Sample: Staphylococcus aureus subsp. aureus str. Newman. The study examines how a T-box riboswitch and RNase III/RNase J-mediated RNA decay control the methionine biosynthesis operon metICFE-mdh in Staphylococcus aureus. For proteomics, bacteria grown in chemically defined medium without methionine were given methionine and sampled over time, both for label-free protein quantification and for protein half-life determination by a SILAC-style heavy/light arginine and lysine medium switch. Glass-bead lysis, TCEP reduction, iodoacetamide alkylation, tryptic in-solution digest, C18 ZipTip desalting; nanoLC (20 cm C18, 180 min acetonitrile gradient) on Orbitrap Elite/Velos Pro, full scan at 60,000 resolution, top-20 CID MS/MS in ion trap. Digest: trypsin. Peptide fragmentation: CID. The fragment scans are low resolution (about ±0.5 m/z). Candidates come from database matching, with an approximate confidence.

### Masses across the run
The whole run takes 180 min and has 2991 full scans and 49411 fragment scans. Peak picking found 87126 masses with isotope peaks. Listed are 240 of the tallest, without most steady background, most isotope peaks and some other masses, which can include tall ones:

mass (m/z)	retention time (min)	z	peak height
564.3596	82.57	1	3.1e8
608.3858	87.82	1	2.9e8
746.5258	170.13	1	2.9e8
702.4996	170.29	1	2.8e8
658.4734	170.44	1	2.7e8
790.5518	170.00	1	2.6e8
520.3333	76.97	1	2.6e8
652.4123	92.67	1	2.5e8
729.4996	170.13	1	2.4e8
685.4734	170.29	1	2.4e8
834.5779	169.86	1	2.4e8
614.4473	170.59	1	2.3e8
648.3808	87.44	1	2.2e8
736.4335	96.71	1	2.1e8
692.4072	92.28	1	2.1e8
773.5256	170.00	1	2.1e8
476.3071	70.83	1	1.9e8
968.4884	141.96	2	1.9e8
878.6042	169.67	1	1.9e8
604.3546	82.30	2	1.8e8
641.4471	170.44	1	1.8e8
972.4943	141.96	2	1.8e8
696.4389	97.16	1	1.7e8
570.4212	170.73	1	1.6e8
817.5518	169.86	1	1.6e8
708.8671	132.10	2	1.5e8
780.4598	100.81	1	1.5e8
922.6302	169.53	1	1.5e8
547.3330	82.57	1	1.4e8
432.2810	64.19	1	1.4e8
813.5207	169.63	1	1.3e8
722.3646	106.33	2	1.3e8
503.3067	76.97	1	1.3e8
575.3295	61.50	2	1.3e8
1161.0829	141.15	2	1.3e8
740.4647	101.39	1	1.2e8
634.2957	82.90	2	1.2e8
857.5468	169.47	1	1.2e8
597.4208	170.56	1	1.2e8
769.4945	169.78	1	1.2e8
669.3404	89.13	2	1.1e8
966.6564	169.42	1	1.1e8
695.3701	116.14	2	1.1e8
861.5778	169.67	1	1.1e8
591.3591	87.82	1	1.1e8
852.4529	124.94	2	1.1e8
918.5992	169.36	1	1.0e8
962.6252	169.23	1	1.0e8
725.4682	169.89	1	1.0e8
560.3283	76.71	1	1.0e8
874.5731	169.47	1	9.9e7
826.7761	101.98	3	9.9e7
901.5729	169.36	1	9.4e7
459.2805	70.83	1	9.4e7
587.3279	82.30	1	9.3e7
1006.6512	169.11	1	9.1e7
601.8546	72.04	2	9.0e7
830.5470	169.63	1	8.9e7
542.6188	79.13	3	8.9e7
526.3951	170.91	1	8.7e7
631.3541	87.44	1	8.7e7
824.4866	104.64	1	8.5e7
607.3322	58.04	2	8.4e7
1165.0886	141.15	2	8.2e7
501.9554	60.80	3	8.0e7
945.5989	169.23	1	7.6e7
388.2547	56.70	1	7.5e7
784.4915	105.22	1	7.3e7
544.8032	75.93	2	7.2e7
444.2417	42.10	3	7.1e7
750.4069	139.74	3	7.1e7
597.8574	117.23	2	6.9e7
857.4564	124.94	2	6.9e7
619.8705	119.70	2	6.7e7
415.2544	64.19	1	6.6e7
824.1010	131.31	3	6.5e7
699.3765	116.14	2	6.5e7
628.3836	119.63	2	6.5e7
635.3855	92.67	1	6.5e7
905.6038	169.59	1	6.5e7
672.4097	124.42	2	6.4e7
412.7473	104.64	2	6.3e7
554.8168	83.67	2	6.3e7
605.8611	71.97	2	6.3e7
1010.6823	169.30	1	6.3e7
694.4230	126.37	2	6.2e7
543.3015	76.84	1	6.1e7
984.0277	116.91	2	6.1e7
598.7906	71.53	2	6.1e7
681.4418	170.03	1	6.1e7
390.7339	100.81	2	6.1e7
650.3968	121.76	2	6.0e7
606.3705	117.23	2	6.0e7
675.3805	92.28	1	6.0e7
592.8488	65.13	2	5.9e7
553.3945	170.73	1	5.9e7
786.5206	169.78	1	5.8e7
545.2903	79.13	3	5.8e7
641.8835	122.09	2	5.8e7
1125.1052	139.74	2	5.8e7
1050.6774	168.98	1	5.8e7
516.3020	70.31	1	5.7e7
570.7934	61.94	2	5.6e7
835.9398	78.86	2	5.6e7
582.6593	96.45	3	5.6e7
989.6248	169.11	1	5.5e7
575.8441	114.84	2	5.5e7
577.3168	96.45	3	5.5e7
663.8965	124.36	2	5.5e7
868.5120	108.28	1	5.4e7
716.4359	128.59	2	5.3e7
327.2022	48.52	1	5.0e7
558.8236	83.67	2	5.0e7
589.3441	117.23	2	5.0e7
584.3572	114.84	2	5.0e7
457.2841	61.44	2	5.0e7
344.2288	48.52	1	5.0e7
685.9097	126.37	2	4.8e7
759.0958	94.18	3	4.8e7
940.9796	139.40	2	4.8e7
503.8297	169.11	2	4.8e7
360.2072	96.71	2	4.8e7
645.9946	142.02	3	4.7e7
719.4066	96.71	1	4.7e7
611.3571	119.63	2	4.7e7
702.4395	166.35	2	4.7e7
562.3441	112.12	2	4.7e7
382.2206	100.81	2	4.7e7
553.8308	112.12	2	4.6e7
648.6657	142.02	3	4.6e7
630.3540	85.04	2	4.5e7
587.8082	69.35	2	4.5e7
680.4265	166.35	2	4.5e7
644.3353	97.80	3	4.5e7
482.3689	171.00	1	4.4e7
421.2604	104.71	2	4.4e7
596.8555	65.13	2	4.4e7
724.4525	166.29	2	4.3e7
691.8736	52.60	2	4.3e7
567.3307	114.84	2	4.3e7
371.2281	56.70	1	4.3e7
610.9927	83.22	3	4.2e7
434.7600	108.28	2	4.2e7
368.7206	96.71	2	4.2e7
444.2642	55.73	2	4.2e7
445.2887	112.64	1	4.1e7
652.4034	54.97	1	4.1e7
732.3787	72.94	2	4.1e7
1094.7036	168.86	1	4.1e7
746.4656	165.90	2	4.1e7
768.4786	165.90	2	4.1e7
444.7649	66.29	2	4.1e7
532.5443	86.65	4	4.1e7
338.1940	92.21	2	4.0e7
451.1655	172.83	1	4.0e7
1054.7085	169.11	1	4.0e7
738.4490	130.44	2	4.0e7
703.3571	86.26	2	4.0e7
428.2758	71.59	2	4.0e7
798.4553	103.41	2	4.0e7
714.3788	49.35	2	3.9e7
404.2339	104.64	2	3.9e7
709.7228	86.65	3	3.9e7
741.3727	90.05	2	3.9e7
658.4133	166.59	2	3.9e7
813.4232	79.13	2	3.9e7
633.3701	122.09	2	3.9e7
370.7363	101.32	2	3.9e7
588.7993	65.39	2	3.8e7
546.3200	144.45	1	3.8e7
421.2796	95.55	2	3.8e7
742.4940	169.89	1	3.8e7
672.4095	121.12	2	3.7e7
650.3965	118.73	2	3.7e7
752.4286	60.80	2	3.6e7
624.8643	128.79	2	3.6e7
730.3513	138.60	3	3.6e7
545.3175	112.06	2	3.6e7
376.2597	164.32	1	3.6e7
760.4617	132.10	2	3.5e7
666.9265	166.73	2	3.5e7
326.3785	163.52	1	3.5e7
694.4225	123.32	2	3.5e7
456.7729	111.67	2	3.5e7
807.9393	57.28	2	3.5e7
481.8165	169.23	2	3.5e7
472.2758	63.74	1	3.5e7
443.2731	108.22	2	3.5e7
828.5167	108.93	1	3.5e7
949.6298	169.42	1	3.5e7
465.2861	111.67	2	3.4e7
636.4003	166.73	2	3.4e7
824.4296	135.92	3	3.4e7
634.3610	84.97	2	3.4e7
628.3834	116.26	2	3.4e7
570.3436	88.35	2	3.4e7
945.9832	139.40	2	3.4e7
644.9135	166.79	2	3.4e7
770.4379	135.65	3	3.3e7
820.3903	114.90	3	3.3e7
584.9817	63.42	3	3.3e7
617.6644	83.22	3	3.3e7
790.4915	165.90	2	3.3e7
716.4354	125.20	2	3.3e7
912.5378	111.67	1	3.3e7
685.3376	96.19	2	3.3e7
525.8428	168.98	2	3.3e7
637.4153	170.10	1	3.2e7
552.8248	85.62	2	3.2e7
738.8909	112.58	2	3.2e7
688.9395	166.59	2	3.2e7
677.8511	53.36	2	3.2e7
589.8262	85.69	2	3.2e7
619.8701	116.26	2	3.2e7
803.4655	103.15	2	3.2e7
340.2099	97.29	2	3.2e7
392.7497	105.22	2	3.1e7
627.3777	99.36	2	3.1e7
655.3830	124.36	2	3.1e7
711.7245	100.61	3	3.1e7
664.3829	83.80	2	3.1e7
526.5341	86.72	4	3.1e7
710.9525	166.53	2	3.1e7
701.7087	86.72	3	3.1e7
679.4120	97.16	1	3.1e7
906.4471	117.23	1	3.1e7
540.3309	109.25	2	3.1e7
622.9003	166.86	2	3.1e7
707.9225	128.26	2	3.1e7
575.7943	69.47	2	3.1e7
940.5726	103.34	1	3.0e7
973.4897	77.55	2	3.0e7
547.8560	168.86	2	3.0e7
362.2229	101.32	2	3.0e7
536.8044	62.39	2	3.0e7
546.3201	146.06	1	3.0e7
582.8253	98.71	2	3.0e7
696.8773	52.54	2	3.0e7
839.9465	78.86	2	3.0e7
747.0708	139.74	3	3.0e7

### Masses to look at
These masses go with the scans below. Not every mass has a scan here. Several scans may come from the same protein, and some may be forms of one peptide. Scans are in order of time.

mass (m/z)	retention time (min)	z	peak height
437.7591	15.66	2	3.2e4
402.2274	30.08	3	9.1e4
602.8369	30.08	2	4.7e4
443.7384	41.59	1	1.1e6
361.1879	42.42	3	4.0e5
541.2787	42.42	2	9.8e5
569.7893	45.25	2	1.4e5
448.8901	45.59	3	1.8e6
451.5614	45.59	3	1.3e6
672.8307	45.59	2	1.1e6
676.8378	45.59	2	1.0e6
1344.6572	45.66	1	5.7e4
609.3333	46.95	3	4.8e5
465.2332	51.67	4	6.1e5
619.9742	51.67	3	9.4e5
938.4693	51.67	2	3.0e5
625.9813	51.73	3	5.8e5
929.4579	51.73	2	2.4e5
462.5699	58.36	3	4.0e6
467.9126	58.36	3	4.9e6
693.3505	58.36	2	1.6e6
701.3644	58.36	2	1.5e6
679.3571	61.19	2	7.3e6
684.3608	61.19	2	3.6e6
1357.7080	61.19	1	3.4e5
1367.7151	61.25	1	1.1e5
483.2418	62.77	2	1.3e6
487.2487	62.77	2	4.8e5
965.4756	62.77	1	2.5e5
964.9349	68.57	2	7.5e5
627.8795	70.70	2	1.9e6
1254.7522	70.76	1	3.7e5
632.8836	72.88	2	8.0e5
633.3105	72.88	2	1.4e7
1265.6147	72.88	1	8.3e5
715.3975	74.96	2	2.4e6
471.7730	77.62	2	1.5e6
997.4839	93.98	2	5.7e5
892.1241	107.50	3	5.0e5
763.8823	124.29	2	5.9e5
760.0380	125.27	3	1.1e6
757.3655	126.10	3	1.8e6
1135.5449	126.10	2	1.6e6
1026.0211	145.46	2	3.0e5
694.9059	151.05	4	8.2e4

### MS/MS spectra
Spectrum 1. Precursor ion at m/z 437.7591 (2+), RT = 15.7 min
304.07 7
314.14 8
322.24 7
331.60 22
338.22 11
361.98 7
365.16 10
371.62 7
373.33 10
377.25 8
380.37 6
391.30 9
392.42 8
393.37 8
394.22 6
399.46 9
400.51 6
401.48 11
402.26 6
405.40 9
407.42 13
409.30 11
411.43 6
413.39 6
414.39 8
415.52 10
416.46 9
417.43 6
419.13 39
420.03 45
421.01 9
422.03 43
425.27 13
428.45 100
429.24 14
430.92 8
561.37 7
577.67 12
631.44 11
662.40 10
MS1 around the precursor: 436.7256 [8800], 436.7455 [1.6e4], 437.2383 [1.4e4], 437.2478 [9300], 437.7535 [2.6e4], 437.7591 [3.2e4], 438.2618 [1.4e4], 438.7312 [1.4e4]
Marked peaks:
  662.40 y5
  314.14 y2
  561.37 b5
Possible sequences:
* IVPK(+8.01)DER(+10.01) (prob. 0.45)
* LVPK(+8.01)DER(+10.01) (prob. 0.45)
From: Coproheme decarboxylase (chdC, A6QEP0)

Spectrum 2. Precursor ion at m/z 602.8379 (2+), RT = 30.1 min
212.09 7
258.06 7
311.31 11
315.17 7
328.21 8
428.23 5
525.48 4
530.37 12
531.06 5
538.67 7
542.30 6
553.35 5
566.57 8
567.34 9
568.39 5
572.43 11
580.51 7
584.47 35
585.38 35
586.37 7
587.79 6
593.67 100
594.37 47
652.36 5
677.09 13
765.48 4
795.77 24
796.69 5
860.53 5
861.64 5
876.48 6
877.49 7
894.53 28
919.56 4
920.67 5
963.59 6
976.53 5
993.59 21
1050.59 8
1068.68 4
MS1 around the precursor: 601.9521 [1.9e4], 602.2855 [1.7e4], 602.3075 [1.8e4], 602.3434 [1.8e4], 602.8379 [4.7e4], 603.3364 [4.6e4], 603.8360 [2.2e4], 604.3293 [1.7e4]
Marked peaks:
  593.67 precursor-H2O++
  894.53 b7
  993.59 b8
  311.31 y3
  1050.59 b9
  212.09 y2
  877.49 b7-NH3
  876.48 b7-H2O
  652.36 b5
  553.35 y5
  976.53 b8-NH3
  765.48 b6
Possible sequences:
* QVR(+10.01)EEIEVGK(+8.01) (prob. 0.99)
From: Adenylosuccinate lyase (purB, Q99SX9)

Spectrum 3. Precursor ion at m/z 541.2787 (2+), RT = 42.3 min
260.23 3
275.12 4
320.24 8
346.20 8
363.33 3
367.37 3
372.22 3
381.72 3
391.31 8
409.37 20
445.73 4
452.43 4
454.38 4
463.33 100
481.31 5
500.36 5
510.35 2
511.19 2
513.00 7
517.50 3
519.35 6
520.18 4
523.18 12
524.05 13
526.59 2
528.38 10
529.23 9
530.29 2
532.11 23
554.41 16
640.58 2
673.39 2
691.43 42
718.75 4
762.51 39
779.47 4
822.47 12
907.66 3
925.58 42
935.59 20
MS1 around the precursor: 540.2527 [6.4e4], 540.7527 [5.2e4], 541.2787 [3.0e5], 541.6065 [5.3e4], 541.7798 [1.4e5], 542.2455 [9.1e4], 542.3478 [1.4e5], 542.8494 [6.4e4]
Marked peaks:
  463.33 y7++
  925.58 y7
  691.43 y5
  762.51 y6
  532.11 precursor-H2O++
  935.59 b8
  554.41 y4
  822.47 b7
  528.38 b5
  346.20 y5++ or b6++
  320.24 b3
  513.00 y8++
  500.36 a5
  363.33 a4
  260.23 y2
  510.35 b5-H2O
  673.39 b6-H2O
Possible sequences:
* GVYAHYMLK (prob. 0.99)
From: Glutamine--fructose-6-phosphate aminotransferase [isomerizing] (glmS, P64227)

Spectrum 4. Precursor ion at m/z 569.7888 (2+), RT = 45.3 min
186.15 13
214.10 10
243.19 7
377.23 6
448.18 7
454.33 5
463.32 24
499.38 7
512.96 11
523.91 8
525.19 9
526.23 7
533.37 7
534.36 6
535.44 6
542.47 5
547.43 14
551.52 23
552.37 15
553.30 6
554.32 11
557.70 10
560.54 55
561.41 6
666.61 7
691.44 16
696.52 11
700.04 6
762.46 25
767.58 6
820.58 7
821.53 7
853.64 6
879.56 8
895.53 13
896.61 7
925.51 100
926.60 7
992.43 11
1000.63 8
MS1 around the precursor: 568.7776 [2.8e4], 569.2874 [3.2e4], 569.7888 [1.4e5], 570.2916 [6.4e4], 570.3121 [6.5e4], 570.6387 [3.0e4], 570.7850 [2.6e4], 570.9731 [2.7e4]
Relative to scan 3, this peptide measures about 57.02 Da heavier. Shared peaks include that scan's y4, y5, y6, y7, y7++ and y8++. Shifted by that mass: that scan's b3 to 377.23, b7 to 879.56, b8 to 992.43.
Marked peaks:
  925.51 y7
  560.54 precursor-H2O++
  762.46 y6
  463.32 y7++
  691.44 y5
  186.15 a2
  512.96 y8++
  554.32 y4
  992.43 b8
  214.10 b2
  879.56 b7
  448.18 b4
  243.19 y2-NH3
  926.60 y7 13C
  377.23 b3
Possible sequences:
* (+57.02)-GVYAHYMLK (prob. 0.80)
From: Glutamine--fructose-6-phosphate aminotransferase [isomerizing] (glmS, P64227), if the peptide is right

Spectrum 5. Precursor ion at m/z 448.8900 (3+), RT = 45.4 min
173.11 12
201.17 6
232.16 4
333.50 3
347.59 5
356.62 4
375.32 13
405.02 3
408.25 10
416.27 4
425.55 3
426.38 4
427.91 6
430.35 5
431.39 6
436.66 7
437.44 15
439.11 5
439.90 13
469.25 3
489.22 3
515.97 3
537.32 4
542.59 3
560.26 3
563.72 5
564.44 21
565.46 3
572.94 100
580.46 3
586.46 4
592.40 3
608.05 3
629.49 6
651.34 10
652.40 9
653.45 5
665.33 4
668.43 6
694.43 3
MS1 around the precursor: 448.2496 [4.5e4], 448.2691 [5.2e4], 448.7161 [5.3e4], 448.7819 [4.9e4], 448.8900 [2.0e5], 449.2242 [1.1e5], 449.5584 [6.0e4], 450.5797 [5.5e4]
Marked peaks:
  572.94 y9++
  173.11 a2
  408.25 y3
  651.34 y5
  629.49 y10++
  201.17 b2
  537.32 y4
  469.25 b8++
  515.97 y8++
  694.43 b6
Possible sequences:
* SLNHIENEFNK (prob. 0.99)
From: Coproheme decarboxylase (chdC, A6QEP0)

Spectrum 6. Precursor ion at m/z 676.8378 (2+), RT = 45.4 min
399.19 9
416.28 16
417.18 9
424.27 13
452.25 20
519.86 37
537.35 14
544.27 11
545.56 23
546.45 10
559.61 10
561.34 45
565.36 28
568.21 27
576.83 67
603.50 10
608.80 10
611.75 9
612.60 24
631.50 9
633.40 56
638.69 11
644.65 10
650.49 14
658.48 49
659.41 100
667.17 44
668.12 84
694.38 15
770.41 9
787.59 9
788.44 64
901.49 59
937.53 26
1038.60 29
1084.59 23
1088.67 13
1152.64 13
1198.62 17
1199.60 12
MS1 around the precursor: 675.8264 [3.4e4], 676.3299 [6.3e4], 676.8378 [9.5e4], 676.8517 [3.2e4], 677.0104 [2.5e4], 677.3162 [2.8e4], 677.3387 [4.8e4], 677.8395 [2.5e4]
Compared with scan 5, this peptide measures about 8.01 Da heavier. The peaks in common include scan 5's b6. Shifted by that mass, divided by the ion's charge: that scan's y3 to 416.28, y5 to 659.41, y8++ to 519.86, y9++ to 576.83, y10++ to 633.40.
Marked peaks:
  659.41 y5
  668.12 precursor-H2O++
  576.83 y9++
  788.44 y6
  901.49 y7
  633.40 y10++
  519.86 y8++
  1038.60 y8
  565.36 b5
  937.53 b8
  1084.59 b9
  452.25 b4
  1198.62 b10
  416.28 y3
  694.38 b6
  537.35 a5
  1152.64 y9
  424.27 a4
  1199.60 b10 13C
  770.41 y6-H2O
  399.19 y3-NH3
Possible sequences:
* SLNHIENEFNK(+8.01) (prob. 0.99)
From: Coproheme decarboxylase (chdC, A6QEP0)

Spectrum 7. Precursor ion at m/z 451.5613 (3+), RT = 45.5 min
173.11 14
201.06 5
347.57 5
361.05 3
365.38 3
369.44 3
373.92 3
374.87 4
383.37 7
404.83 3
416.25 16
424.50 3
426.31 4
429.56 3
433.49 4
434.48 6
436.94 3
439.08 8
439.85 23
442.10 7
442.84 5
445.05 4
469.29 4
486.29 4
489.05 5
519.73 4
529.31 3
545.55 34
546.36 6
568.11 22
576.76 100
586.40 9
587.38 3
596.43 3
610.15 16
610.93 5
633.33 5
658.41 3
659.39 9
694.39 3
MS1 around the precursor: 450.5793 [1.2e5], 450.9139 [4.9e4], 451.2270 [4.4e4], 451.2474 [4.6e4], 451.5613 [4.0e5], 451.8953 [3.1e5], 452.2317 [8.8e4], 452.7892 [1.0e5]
The same neutral mass as scan 6, at another charge and at about the same time. The peaks in common include that scan's b6, y3, y5, y9++ and y10++.
Marked peaks:
  576.76 y9++
  545.55 y4
  568.11 y9-H2O++ or y9-NH3++
  416.25 y3
  173.11 a2
  659.39 y5
  546.36 y4 13C
  201.06 b2
  633.33 y10++
  469.29 b8++
  404.83 b7++
  694.39 b6
Possible sequences:
* SLNHIENEFNK(+8.01) (prob. 0.99)
From: Coproheme decarboxylase (chdC, A6QEP0)

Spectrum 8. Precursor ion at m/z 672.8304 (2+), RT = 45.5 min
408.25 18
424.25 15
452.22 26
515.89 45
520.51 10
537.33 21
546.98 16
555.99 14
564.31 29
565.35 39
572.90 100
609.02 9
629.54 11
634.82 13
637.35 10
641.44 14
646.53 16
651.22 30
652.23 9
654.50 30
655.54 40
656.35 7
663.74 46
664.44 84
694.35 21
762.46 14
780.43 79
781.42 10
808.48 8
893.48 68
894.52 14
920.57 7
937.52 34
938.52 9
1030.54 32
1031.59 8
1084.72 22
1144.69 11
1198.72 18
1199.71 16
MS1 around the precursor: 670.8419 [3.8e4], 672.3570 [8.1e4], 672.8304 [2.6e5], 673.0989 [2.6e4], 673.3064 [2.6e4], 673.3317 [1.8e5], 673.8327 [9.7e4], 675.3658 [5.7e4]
Same neutral mass as scan 5, in a different charge state and at about the same time. The peaks in common include that scan's b6, y3, y4, y5, y8++, y9++ and y10++.
Marked peaks:
  572.90 y9++
  780.43 y6
  893.48 y7
  663.74 precursor-H2O++
  515.89 y8++
  565.35 b5
  937.52 b8
  1030.54 y8
  651.22 y5
  452.22 b4
  694.35 b6
  537.33 y4
  1198.72 b10
  408.25 y3
  1199.71 b10 13C
  424.25 a4
  762.46 y6-H2O
  894.52 y7 13C
  629.54 y10++
  1144.69 y9
  781.42 y6 13C
  652.23 y5 13C
  938.52 b8 13C
  808.48 b7
  1031.59 y8 13C
  920.57 b8-NH3
Possible sequences:
* SLNHIENEFNK (prob. 0.99)
From: Coproheme decarboxylase (chdC, A6QEP0)

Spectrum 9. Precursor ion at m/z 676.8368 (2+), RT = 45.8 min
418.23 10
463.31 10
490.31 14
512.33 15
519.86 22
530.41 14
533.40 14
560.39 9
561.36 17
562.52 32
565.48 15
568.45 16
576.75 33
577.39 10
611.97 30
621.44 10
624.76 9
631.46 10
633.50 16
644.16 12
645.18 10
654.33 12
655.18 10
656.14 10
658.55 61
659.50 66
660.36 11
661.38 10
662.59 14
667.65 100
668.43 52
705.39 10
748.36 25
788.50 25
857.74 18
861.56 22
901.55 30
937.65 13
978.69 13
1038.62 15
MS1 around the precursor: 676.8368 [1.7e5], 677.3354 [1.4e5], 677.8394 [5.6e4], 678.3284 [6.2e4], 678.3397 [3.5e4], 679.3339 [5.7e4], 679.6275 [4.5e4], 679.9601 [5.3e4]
The same precursor as scan 6 and at about the same time. Recurring here: scan 6's b8, y5, y6, y7, y8, y8++, y9++ and y10++.
Marked peaks:
  667.65 precursor-H2O++
  659.50 y5
  576.75 y9++
  901.55 y7
  788.50 y6
  519.86 y8++
  633.50 y10++
  565.48 b5
  1038.62 y8
  937.65 b8
  660.36 y5 13C
Possible sequences:
* SLNHIENEFNK(+8.01) (prob. 0.99)
From: Coproheme decarboxylase (chdC, A6QEP0)

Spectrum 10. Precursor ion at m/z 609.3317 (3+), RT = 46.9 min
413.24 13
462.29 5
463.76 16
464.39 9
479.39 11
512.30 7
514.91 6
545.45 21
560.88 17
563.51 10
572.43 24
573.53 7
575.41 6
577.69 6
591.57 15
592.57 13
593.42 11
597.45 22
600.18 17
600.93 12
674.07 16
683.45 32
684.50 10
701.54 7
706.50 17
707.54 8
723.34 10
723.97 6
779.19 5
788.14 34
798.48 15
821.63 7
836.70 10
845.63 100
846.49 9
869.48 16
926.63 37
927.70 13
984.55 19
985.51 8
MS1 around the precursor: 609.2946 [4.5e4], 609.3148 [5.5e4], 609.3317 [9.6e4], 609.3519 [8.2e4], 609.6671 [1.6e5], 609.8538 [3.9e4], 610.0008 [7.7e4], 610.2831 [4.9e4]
Marked peaks:
  845.63 y15++
  788.14 y14++
  683.45 y6
  572.43 b10++
  984.55 y9
  560.88 y10++
  706.50 b6
  674.07 y12++
  869.48 y8
  798.48 y7
  413.24 y3
  479.39 b8++
  563.51 b10-H2O++
  723.34 y13++
  684.50 y6 13C
  836.70 y15-H2O++
  985.51 y9 13C
  512.30 y4
  821.63 b15++
  514.91 b9++
  575.41 b5-H2O
  779.19 y14-H2O++
  462.29 b4-H2O
Possible sequences:
* K(+8.01)DEVIIK(+8.01)DADGNVVER(+10.01) (prob. 0.99)
From: Glutamine--fructose-6-phosphate aminotransferase [isomerizing] (glmS, P64227)

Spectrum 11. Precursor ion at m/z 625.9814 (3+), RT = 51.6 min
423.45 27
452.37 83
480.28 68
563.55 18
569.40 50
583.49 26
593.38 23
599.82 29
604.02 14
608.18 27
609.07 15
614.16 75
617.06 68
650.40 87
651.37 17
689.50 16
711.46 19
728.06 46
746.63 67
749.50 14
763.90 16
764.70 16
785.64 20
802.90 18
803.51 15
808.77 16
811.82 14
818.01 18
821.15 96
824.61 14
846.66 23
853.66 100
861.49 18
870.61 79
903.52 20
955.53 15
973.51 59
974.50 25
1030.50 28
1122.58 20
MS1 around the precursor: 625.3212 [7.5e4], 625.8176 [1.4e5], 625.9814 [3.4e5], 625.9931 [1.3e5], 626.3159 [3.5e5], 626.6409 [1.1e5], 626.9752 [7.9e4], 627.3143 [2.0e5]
Marked peaks:
  821.15 y16++
  650.40 y6
  452.37 y9++
  870.61 y17++
  614.16 b12++
  480.28 y4
  973.51 b9
  728.06 y14++
  1030.50 b10
  583.49 y11++
  974.50 b9 13C
  593.38 y5
  846.66 b17++ or y8
  903.52 y9
  785.64 y15++
  711.46 b7
  861.49 y17-H2O++
  651.37 y6 13C
  749.50 y7
Possible sequences:
* K(+8.01)VADSSDFDGPVGIGHTR(+10.01) (prob. 0.99)
From: Glutamine--fructose-6-phosphate aminotransferase [isomerizing] (glmS, P64227)

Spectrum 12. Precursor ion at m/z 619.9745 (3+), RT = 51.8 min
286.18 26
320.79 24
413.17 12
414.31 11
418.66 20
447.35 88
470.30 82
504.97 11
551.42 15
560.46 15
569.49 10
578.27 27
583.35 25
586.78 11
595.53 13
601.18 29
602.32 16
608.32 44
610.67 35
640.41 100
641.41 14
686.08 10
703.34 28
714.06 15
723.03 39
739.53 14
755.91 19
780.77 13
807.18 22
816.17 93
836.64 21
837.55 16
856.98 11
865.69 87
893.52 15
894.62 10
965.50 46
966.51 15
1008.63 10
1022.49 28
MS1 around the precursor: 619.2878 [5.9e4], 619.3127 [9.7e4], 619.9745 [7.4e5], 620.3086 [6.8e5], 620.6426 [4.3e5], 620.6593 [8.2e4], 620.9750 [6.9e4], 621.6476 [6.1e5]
Marked peaks:
  640.41 y6
  816.17 y16++
  447.35 y9++
  865.69 y17++
  470.30 y4
  965.50 b9
  723.03 y14++
  1022.49 b10
  703.34 b7
  578.27 y11++
  583.35 y5
  320.79 y6++
  836.64 y8
  560.46 b11++
  893.52 y9
  966.51 b9 13C
  551.42 b11-H2O++
  641.41 y6 13C
  739.53 y7
  780.77 y15++
  413.17 y3
  504.97 y10++
  686.08 b14-H2O++
  894.62 y9 13C
  1008.63 y10
  569.49 y11-H2O++
Possible sequences:
* KVADSSDFDGPVGIGHTR (prob. 0.99)
From: Glutamine--fructose-6-phosphate aminotransferase [isomerizing] (glmS, P64227)

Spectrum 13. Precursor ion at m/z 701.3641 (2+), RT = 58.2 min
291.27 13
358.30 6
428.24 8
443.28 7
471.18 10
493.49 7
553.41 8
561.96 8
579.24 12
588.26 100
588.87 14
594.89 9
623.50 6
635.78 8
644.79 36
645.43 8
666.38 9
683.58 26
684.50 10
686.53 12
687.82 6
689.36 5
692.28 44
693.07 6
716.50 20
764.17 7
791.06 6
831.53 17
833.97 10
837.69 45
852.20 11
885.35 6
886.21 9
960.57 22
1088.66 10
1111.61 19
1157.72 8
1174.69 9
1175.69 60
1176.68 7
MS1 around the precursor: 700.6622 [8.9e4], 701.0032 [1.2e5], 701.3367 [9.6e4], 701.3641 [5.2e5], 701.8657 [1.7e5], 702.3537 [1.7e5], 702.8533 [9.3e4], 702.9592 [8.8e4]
Marked peaks:
  588.26 y9++
  1175.69 y9
  692.28 precursor-H2O++
  644.79 y10++
  960.57 y7
  716.50 y5
  1111.61 b9
  831.53 y6
  291.27 y2
  686.53 b6
  1088.66 y8
  1157.72 y9-H2O
  1176.68 y9 13C
Possible sequences:
* ILSQEDYFDK(+8.01)K(+8.01) (prob. 0.99)
From: Transcriptional regulator SarA (sarA, A6QES8)

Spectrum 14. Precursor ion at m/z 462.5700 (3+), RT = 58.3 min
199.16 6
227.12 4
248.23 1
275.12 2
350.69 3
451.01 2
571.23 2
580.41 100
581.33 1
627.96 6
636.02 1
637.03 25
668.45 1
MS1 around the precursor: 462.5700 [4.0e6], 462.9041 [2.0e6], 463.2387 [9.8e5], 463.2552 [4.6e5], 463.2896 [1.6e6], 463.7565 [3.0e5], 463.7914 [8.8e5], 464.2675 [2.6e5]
Compared with scan 13, this peptide measures about 16.03 Da lighter. Moved by the same mass, divided by the ion's charge: that scan's y2 to 275.12, y9++ to 580.41, y10++ to 637.03.
Marked peaks:
  580.41 y9++
  637.03 y10++
  627.96 y10-H2O++
  199.16 a2
  227.12 b2
  350.69 y5++
  571.23 b5
  275.12 y2
Possible sequences:
* ILSQEDYFDKK (prob. 0.99)
From: Transcriptional regulator SarA (sarA, A6QES8)

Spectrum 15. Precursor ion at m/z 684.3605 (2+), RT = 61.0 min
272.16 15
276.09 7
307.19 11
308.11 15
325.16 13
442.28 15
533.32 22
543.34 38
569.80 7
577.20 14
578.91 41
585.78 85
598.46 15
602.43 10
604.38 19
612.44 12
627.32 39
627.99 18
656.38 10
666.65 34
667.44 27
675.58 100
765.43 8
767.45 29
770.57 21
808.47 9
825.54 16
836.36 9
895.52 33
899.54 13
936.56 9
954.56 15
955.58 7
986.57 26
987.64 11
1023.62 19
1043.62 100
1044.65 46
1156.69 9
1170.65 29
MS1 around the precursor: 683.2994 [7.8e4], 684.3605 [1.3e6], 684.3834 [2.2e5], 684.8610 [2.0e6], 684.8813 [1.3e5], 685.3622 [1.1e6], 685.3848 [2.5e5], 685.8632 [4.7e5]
Marked peaks:
  1043.62 y10
  675.58 precursor-H2O++
  1044.65 y10 13C
  578.91 y11++
  627.32 y12++
  543.34 y5
  986.57 y9
  770.57 y7
  825.54 b8
  272.16 y2
  308.11 b3-NH3
  442.28 y4
  598.46 b6
  325.16 b3
  899.54 y8
  307.19 b3-H2O
  987.64 y9 13C
  656.38 y6
  808.47 b8-NH3
  1156.69 y11
  569.80 y11-H2O++
Possible sequences:
* NPIGSENITGISR(+10.01) (prob. 0.99)
From: Adenylosuccinate lyase (purB, Q99SX9)

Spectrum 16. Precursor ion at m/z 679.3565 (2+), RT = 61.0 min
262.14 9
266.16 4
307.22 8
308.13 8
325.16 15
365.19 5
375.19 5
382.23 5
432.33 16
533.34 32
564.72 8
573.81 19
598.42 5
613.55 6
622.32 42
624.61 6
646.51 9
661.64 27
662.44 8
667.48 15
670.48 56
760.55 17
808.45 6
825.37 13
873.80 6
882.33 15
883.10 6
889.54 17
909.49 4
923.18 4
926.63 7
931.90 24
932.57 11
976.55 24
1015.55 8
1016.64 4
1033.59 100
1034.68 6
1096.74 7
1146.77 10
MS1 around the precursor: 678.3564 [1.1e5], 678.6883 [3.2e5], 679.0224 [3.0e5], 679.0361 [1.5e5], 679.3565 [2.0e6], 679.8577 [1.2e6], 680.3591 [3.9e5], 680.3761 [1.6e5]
Compared with scan 15, the neutral mass is about 10.01 Da lighter. Shared peaks include that scan's b3, b6 and b8. Shifted by that mass: scan 15's y2 to 262.14, y4 to 432.33, y5 to 533.34, y6 to 646.51, y7 to 760.55.
Marked peaks:
  1033.59 y10
  670.48 precursor-H2O++
  622.32 y12++
  533.34 y5
  976.55 y9
  573.81 y11++
  889.54 y8
  760.55 y7
  432.33 y4
  325.16 b3
  825.37 b8
  1146.77 y11
  262.14 y2
  646.51 y6
  308.13 b3-NH3
  307.22 b3-H2O
  1015.55 y10-H2O
  1096.74 b11
  926.63 b9
  808.45 b8-NH3
  1034.68 y10 13C
  613.55 y12-H2O++
  365.19 b4-NH3
  382.23 b4
  598.42 b6
  375.19 y3
  909.49 b9-NH3
Possible sequences:
* NPIGSENITGISR (prob. 0.99)
From: Adenylosuccinate lyase (purB, Q99SX9)

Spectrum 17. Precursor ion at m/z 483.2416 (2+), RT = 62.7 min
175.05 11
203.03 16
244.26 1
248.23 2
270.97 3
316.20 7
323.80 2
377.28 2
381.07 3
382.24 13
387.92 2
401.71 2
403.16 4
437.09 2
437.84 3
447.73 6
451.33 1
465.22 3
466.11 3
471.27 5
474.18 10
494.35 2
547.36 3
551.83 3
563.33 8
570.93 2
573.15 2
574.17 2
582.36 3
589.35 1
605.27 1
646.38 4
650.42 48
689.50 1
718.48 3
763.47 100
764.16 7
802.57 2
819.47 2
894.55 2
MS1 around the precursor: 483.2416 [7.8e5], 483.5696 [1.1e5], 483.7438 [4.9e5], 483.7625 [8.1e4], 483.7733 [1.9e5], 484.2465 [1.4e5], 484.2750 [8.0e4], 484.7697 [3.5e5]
Marked peaks:
  763.47 y6
  650.42 y5
  203.03 b2
  382.24 y6++
  175.05 a2
  474.18 precursor-H2O++
  563.33 y4
  316.20 b3
  447.73 y7++
  403.16 b4
  718.48 b6
  377.28 y3
  819.47 b7
  248.23 y2
  589.35 b5
Possible sequences:
* AMISWETK (prob. 0.99)
From: Adenylosuccinate lyase (purB, Q99SX9)

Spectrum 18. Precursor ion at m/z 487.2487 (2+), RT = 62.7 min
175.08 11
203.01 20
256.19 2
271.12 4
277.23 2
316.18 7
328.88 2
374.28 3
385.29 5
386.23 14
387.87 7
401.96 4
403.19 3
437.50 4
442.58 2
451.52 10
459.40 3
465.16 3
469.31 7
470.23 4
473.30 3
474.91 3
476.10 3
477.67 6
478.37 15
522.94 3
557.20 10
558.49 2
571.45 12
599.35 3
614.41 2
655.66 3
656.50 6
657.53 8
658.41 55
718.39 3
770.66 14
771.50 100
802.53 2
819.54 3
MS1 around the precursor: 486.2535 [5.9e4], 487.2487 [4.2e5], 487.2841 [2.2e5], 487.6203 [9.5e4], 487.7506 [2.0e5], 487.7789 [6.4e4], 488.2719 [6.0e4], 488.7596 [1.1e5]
Compared with scan 17, this peptide measures about 8.01 Da heavier. Shared peaks include scan 17's b2, b3, b6 and b7. Moved by the same mass: scan 17's y2 to 256.19, y4 to 571.45, y5 to 658.41, y6 to 771.50.
Marked peaks:
  771.50 y6
  658.41 y5
  203.01 b2
  478.37 precursor-H2O++
  386.23 y6++ or b4-NH3
  571.45 y4
  175.08 a2
  316.18 b3
  718.39 b6
  819.54 b7
  256.19 y2
Possible sequences:
* AMISWETK(+8.01) (prob. 0.99)
From: Adenylosuccinate lyase (purB, Q99SX9)

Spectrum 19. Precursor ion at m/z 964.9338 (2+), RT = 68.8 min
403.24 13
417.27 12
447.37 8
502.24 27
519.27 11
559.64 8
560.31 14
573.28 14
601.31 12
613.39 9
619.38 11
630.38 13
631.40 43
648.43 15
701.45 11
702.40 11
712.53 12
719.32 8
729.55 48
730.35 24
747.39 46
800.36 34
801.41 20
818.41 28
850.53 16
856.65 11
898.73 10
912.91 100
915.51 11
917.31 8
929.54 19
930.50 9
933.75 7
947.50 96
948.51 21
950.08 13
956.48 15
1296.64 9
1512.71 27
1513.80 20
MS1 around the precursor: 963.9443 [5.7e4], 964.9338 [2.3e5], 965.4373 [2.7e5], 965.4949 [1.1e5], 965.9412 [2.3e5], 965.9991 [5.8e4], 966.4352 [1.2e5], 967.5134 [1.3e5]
Marked peaks:
  1512.71 b12
  1513.80 b12 13C
  648.43 b5-NH3
  417.27 y3
  519.27 b4-NH3
  915.51 y7-NH3
  1296.64 b10
Possible sequences:
* YSREEMSNIWTDQNR (prob. 0.60)
From: Adenylosuccinate lyase (purB, Q99SX9), if the peptide is right

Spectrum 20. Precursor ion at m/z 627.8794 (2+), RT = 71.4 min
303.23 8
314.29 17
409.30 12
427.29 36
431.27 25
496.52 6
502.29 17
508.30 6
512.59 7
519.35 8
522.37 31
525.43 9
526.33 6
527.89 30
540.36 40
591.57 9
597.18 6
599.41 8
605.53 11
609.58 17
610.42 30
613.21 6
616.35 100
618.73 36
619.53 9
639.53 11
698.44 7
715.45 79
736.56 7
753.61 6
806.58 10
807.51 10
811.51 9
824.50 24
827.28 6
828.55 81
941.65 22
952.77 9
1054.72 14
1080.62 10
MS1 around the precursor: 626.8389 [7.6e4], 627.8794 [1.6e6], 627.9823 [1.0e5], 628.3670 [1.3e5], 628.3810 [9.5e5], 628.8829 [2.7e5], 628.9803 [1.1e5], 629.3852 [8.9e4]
Marked peaks:
  616.35 y5
  828.55 y7
  715.45 y6
  540.36 b5
  618.73 precursor-H2O++
  427.29 b4
  522.37 b5-H2O
  527.89 y9++
  431.27 y3
  824.50 b8
  941.65 y8
  502.29 y4
  314.29 b3
  1054.72 y9
  409.30 b4-H2O
  639.53 b6
  807.51 b8-NH3
  806.58 b8-H2O
  1080.62 b10
  811.51 y7-NH3
  599.41 y5-NH3
  303.23 y2
  736.56 b7-NH3
  698.44 y6-NH3
  753.61 b7
Possible sequences:
* TVLILVNAQQR (prob. 0.99)
From: Transcriptional regulator SarA (sarA, A6QES8)

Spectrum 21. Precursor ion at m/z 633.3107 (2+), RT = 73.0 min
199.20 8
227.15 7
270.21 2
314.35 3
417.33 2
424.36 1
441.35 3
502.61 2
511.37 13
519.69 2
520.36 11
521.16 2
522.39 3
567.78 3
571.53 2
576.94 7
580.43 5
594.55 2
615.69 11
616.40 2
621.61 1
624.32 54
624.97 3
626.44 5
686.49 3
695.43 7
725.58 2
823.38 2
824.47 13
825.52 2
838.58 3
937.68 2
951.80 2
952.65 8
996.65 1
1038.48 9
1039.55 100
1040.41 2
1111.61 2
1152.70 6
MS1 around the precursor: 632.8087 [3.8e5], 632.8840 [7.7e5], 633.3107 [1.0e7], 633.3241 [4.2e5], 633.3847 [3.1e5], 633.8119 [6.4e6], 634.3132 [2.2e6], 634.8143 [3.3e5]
Relative to scan 13, the neutral mass is about 136.11 Da lighter. Shared peaks include scan 13's b6 and b9. Moved by the same mass: that scan's y5 to 580.43 (y4 here), y6 to 695.43 (y5 here), y7 to 824.47 (y6 here), y8 to 952.65 (y7 here), y9 to 1039.55 (y8 here).
Marked peaks:
  1039.55 y8
  624.32 precursor-H2O++
  511.37 y8-H2O++
  824.47 y6
  520.36 y8++
  952.65 y7
  199.20 a2
  227.15 b2
  695.43 y5
  576.94 y9++
  1152.70 y9
  580.43 y4
  314.35 b3
  686.49 b6
  417.33 y3
  825.52 y6 13C
  1111.61 b9
  1040.41 y8 13C
  270.21 y2
  996.65 b8
  424.36 b4-H2O
Possible sequences:
* ILSQEDYFDK(+8.01) (prob. 0.99)
From: Transcriptional regulator SarA (sarA, A6QES8)

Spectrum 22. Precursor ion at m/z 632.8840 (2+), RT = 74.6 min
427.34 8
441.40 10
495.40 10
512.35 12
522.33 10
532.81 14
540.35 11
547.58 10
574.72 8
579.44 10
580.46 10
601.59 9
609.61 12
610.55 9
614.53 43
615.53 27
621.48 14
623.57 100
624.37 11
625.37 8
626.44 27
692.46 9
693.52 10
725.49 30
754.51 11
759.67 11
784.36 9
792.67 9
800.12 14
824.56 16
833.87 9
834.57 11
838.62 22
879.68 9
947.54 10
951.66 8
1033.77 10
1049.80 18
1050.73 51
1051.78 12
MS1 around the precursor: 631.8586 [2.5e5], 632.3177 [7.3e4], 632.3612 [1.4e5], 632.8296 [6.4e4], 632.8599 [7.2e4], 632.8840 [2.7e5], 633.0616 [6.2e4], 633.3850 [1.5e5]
Against scan 20, the neutral mass is about 10.01 Da heavier. Recurring here: scan 20's b4, b5 and b8. Shifted by that mass: that scan's y3 to 441.40, y4 to 512.35, y5 to 626.44, y6 to 725.49, y7 to 838.62.
Marked peaks:
  623.57 precursor-H2O++
  725.49 y6
  626.44 y5
  838.62 y7
  824.56 b8
  621.48 b6-H2O
  512.35 y4
  540.35 b5
  441.40 y3
  495.40 y4-NH3
  427.34 b4
  951.66 y8
Possible sequences:
* TVLILVNAQQR(+10.01) (prob. 0.99)
From: Transcriptional regulator SarA (sarA, A6QES8)

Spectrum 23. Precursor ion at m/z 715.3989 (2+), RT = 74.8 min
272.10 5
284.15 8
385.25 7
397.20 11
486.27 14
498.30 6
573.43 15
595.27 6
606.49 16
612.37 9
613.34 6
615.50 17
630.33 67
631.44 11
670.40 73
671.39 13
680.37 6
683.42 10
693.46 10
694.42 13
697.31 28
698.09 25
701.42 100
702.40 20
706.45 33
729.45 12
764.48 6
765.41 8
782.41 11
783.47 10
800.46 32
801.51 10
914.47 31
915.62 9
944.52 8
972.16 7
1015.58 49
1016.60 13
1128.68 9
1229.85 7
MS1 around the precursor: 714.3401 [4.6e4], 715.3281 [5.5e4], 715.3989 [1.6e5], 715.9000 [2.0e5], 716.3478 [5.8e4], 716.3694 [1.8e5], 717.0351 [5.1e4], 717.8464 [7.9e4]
Marked peaks:
  701.42 y7
  630.33 y6 or b6
  1015.58 y10
  706.45 precursor-H2O++
  800.46 y8
  914.47 y9
  702.40 y7 13C
  615.50 y12++
  606.49 y12-H2O++
  573.43 y5
  486.27 y4
  1016.60 y10 13C
  729.45 b7
  782.41 b8-H2O or y8-H2O
  397.20 b4-H2O
  801.51 y8 13C
  683.42 y7-H2O
  1128.68 y11
  612.37 b6-H2O or y6-H2O
  915.62 y9 13C
  944.52 b10
  284.15 b3-H2O
  385.25 y3
  1229.85 y12
  498.30 b5-H2O
  272.10 y2
Possible sequences:
* SLTITNVAGSTLSR(+10.01) (prob. 0.99)
From: Glutamine--fructose-6-phosphate aminotransferase [isomerizing] (glmS, P64227)

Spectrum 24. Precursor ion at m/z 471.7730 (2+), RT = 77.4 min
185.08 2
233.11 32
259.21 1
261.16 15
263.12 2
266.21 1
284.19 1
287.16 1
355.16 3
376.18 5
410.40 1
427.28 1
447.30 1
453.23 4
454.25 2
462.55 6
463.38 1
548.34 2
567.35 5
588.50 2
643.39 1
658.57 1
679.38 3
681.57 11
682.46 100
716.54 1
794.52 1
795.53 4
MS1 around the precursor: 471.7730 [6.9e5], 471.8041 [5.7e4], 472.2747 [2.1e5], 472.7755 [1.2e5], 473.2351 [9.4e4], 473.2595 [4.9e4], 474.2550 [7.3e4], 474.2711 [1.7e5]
Marked peaks:
  682.46 y6
  233.11 a2
  261.16 b2
  567.35 y5
  376.18 b3
  795.53 y7
  355.16 y3
  284.19 y2
Possible sequences:
* FIDVLAEK(+8.01) (prob. 0.99)
From: Adenylosuccinate lyase (purB, Q99SX9)

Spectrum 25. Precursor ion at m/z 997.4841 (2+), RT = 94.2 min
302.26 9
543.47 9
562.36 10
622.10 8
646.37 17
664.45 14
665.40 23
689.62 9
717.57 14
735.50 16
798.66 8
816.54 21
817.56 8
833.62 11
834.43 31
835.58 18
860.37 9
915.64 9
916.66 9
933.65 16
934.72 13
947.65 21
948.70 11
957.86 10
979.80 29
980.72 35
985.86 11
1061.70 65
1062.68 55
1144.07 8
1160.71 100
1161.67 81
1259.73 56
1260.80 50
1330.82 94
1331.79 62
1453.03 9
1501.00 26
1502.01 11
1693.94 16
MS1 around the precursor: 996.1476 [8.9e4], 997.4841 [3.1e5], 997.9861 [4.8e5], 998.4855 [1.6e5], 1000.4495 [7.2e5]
Marked peaks:
  1160.71 y10
  1330.82 y12
  1161.67 y10 13C
  1061.70 y9
  1331.79 y12 13C
  1259.73 y11
  1062.68 y9 13C
  1260.80 y11 13C
  834.43 b9
  1501.00 y14
  947.65 y8
  816.54 b9-H2O
  835.58 b9 13C
  646.37 b7-H2O
  933.65 b10
  735.50 b8
  664.45 b7
  717.57 y6
  948.70 y8 13C
  1502.01 y14 13C
  302.26 y2
  915.64 b10-H2O
Possible sequences:
* GYDSAGIAVVNDDNTTVFK(+8.01) (prob. 0.90)
From: Glutamine--fructose-6-phosphate aminotransferase [isomerizing] (glmS, P64227)

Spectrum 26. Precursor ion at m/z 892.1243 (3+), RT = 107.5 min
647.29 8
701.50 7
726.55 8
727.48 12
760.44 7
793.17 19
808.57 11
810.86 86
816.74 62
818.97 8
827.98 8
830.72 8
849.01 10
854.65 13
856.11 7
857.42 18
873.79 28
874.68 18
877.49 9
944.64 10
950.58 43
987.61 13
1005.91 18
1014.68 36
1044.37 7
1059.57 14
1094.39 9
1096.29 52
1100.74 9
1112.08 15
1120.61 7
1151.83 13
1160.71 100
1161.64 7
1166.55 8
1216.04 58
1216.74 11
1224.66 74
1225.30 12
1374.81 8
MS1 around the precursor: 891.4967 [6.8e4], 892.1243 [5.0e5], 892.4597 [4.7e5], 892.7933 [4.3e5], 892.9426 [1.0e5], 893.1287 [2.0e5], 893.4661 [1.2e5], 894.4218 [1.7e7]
Marked peaks:
  1160.71 y20++
  1224.66 y21++
  816.74 y7
  1096.29 y19++
  950.58 y17++
  1014.68 y18++
  793.17 y14++
  1059.57 y9
  1151.83 y20-H2O++
  854.65 y22+++
  987.61 b17++
  808.57 b14++
  944.64 y8
  1100.74 b19++
  647.29 b5
  1374.81 b12
  701.50 y6
  1044.37 b18++
Possible sequences:
* IIQEYQDAEGNLKIDQDIINDVK (prob. 0.99)
From: Glutamine--fructose-6-phosphate aminotransferase [isomerizing] (glmS, P64227)

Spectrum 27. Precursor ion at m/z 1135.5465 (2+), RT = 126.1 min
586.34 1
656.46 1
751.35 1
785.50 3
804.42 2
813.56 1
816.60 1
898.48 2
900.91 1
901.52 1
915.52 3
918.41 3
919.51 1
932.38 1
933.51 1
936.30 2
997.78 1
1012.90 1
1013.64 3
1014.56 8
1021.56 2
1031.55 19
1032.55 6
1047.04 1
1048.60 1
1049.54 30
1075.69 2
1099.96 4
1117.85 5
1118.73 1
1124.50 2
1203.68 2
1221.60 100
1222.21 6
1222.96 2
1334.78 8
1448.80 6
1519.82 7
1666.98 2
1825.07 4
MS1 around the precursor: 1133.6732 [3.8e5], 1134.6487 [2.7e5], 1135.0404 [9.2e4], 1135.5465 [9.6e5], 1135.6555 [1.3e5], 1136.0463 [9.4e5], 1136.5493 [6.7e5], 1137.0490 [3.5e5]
Marked peaks:
  1221.60 y10
  1049.54 b11
  1031.55 b11-H2O
  1334.78 y11
  1519.82 y13
  1448.80 y12
  1825.07 y16
  918.41 b10-H2O
  785.50 y6
  804.42 b9-H2O
  1124.50 y9
  1666.98 y14
  1021.56 a11
  898.48 y7
  1203.68 y10-H2O
  586.34 b7-H2O
  656.46 y5
Possible sequences:
* MSGAVGTFANIPPEIESYVC(+57.02)K (prob. 0.99)
From: Adenylosuccinate lyase (purB, Q99SX9)

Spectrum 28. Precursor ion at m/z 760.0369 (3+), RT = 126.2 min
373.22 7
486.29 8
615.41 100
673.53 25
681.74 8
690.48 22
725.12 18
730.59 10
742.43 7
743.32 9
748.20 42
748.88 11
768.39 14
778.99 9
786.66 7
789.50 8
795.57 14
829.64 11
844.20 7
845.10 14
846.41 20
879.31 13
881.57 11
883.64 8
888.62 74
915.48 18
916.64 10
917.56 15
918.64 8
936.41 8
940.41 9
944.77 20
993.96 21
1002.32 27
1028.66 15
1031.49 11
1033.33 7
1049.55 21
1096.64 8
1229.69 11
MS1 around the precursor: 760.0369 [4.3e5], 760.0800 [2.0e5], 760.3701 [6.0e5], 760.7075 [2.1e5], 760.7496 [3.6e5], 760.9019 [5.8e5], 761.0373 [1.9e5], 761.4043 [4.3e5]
Marked peaks:
  615.41 y10++
  888.62 y15++
  1002.32 y18++
  1049.55 b11
  1031.49 b11-H2O
  1229.69 y10
  743.32 b15++
  936.41 b10
Possible sequences:
* MSGAVGTFANIPPEIESYVC(+57.02)K(+8.01) (prob. 0.85)
From: Adenylosuccinate lyase (purB, Q99SX9)

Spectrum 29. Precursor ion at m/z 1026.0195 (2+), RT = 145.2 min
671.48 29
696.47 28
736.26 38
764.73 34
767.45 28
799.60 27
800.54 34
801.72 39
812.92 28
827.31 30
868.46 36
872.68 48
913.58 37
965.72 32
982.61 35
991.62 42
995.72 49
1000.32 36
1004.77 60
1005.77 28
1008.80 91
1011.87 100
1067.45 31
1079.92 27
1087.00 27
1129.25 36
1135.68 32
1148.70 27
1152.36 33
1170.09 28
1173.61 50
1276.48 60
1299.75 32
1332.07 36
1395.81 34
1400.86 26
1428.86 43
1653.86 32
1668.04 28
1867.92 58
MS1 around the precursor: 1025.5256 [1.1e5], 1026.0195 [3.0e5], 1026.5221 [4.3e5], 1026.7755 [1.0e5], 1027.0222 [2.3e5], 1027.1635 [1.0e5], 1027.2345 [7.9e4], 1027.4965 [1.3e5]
Marked peaks:
  991.62 b9
  913.58 y8
  800.54 y7
  827.31 y14++
  671.48 y6
  767.45 y13-H2O++
Possible sequences:
* DALVTEFQSFLENTATVR(+10.01) (prob. 0.60)
From: Coproheme decarboxylase (chdC, A6QEP0), if the peptide is right

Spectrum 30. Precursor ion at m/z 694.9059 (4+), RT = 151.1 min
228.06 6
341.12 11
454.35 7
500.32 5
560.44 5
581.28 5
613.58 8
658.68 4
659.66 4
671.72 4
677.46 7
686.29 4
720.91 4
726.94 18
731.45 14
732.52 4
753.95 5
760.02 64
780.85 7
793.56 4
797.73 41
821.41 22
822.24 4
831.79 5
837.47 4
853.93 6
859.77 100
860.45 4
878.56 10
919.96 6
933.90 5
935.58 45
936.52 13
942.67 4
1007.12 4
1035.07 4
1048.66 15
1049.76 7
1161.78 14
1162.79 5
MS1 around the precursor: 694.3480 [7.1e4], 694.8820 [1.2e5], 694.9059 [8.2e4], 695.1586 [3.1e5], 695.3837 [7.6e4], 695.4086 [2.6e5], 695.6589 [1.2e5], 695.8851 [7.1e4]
Marked peaks:
  859.77 y24+++
  760.02 y21+++
  797.73 y22+++
  821.41 y23+++
  726.94 y20+++
  1161.78 y11-NH3
  731.45 b14++
  1162.79 y11-NH3 13C
  581.28 b6-H2O
  500.32 b5
  942.67 b18++
Possible sequences:
* AEDAIVR(+10.01)PQIISGTHAITIALQSLLK(+8.01) (prob. 0.85)
From: Uncharacterized protein (NWMN_1215, A0A0H3K8C2)

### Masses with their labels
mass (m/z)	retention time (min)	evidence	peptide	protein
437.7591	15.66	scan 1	IVPK(+8.01)DER(+10.01) (I or L uncertain)	chdC
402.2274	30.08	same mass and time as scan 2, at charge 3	QVR(+10.01)EEIEVGK(+8.01)	purB
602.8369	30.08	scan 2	QVR(+10.01)EEIEVGK(+8.01)	purB
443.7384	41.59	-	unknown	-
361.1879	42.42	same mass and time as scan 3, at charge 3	GVYAHYMLK	glmS
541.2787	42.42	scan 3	GVYAHYMLK	glmS
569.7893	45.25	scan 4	(+57.02)-GVYAHYMLK (uncertain)	glmS, if the peptide is right
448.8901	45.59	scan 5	SLNHIENEFNK	chdC
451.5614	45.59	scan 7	SLNHIENEFNK(+8.01)	chdC
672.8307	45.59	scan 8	SLNHIENEFNK	chdC
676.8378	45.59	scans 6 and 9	SLNHIENEFNK(+8.01)	chdC
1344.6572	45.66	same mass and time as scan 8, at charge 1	SLNHIENEFNK	chdC
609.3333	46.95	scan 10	K(+8.01)DEVIIK(+8.01)DADGNVVER(+10.01)	glmS
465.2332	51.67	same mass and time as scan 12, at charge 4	KVADSSDFDGPVGIGHTR	glmS
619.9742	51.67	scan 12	KVADSSDFDGPVGIGHTR	glmS
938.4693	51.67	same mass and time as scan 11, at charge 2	K(+8.01)VADSSDFDGPVGIGHTR(+10.01)	glmS
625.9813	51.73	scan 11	K(+8.01)VADSSDFDGPVGIGHTR(+10.01)	glmS
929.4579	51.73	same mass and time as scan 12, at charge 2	KVADSSDFDGPVGIGHTR	glmS
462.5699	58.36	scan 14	ILSQEDYFDKK	sarA
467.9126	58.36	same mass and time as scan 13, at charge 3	ILSQEDYFDK(+8.01)K(+8.01)	sarA
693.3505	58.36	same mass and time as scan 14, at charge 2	ILSQEDYFDKK	sarA
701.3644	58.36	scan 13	ILSQEDYFDK(+8.01)K(+8.01)	sarA
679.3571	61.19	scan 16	NPIGSENITGISR	purB
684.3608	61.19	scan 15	NPIGSENITGISR(+10.01)	purB
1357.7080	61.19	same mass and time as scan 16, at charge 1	NPIGSENITGISR	purB
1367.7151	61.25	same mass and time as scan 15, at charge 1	NPIGSENITGISR(+10.01)	purB
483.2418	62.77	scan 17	AMISWETK	purB
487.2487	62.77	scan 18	AMISWETK(+8.01)	purB
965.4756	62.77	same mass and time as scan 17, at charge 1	AMISWETK	purB
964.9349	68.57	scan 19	YSREEMSNIWTDQNR (uncertain)	purB, if the peptide is right
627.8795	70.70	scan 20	TVLILVNAQQR	sarA
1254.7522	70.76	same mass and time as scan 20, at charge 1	TVLILVNAQQR	sarA
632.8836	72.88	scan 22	TVLILVNAQQR(+10.01)	sarA
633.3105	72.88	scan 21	ILSQEDYFDK(+8.01)	sarA
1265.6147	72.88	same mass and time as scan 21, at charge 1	ILSQEDYFDK(+8.01)	sarA
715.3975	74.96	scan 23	SLTITNVAGSTLSR(+10.01)	glmS
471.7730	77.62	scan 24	FIDVLAEK(+8.01)	purB
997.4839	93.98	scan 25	GYDSAGIAVVNDDNTTVFK(+8.01)	glmS
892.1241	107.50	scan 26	IIQEYQDAEGNLKIDQDIINDVK	glmS
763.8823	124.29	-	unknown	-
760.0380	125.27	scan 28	MSGAVGTFANIPPEIESYVC(+57.02)K(+8.01)	purB
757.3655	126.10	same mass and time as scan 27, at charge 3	MSGAVGTFANIPPEIESYVC(+57.02)K	purB
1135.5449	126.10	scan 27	MSGAVGTFANIPPEIESYVC(+57.02)K	purB
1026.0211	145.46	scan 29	DALVTEFQSFLENTATVR(+10.01) (uncertain)	chdC, if the peptide is right
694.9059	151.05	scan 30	AEDAIVR(+10.01)PQIISGTHAITIALQSLLK(+8.01)	Uncharacterized protein (A0A0H3K8C2)

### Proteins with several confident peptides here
- Scans 1, 5, 6, 7, 8 and 9: 2 peptides of Coproheme decarboxylase (chdC, A6QEP0). These scans cover residues 27-33 and 81-91 of its 250 residues. Scan 29 may belong here too.
- Scans 2, 15, 16, 17, 18, 24, 27 and 28: 5 peptides of Adenylosuccinate lyase (purB, Q99SX9). These scans cover residues 120-127, 170-200, 270-282 and 379-386 of its 431 residues. Scan 19 may belong here too.
- Scans 3, 10, 11, 12, 23, 25 and 26: 6 peptides of Glutamine--fructose-6-phosphate aminotransferase [isomerizing] (glmS, P64227). These scans cover residues 28-46, 56-73, 217-232, 247-255, 267-289 and 368-381 of its 601 residues. Scan 4 may belong here too.
- Scans 13, 14, 20, 21 and 22: 3 peptides of Transcriptional regulator SarA (sarA, A6QES8). These scans cover residues 73-83 and 91-101 of its 124 residues.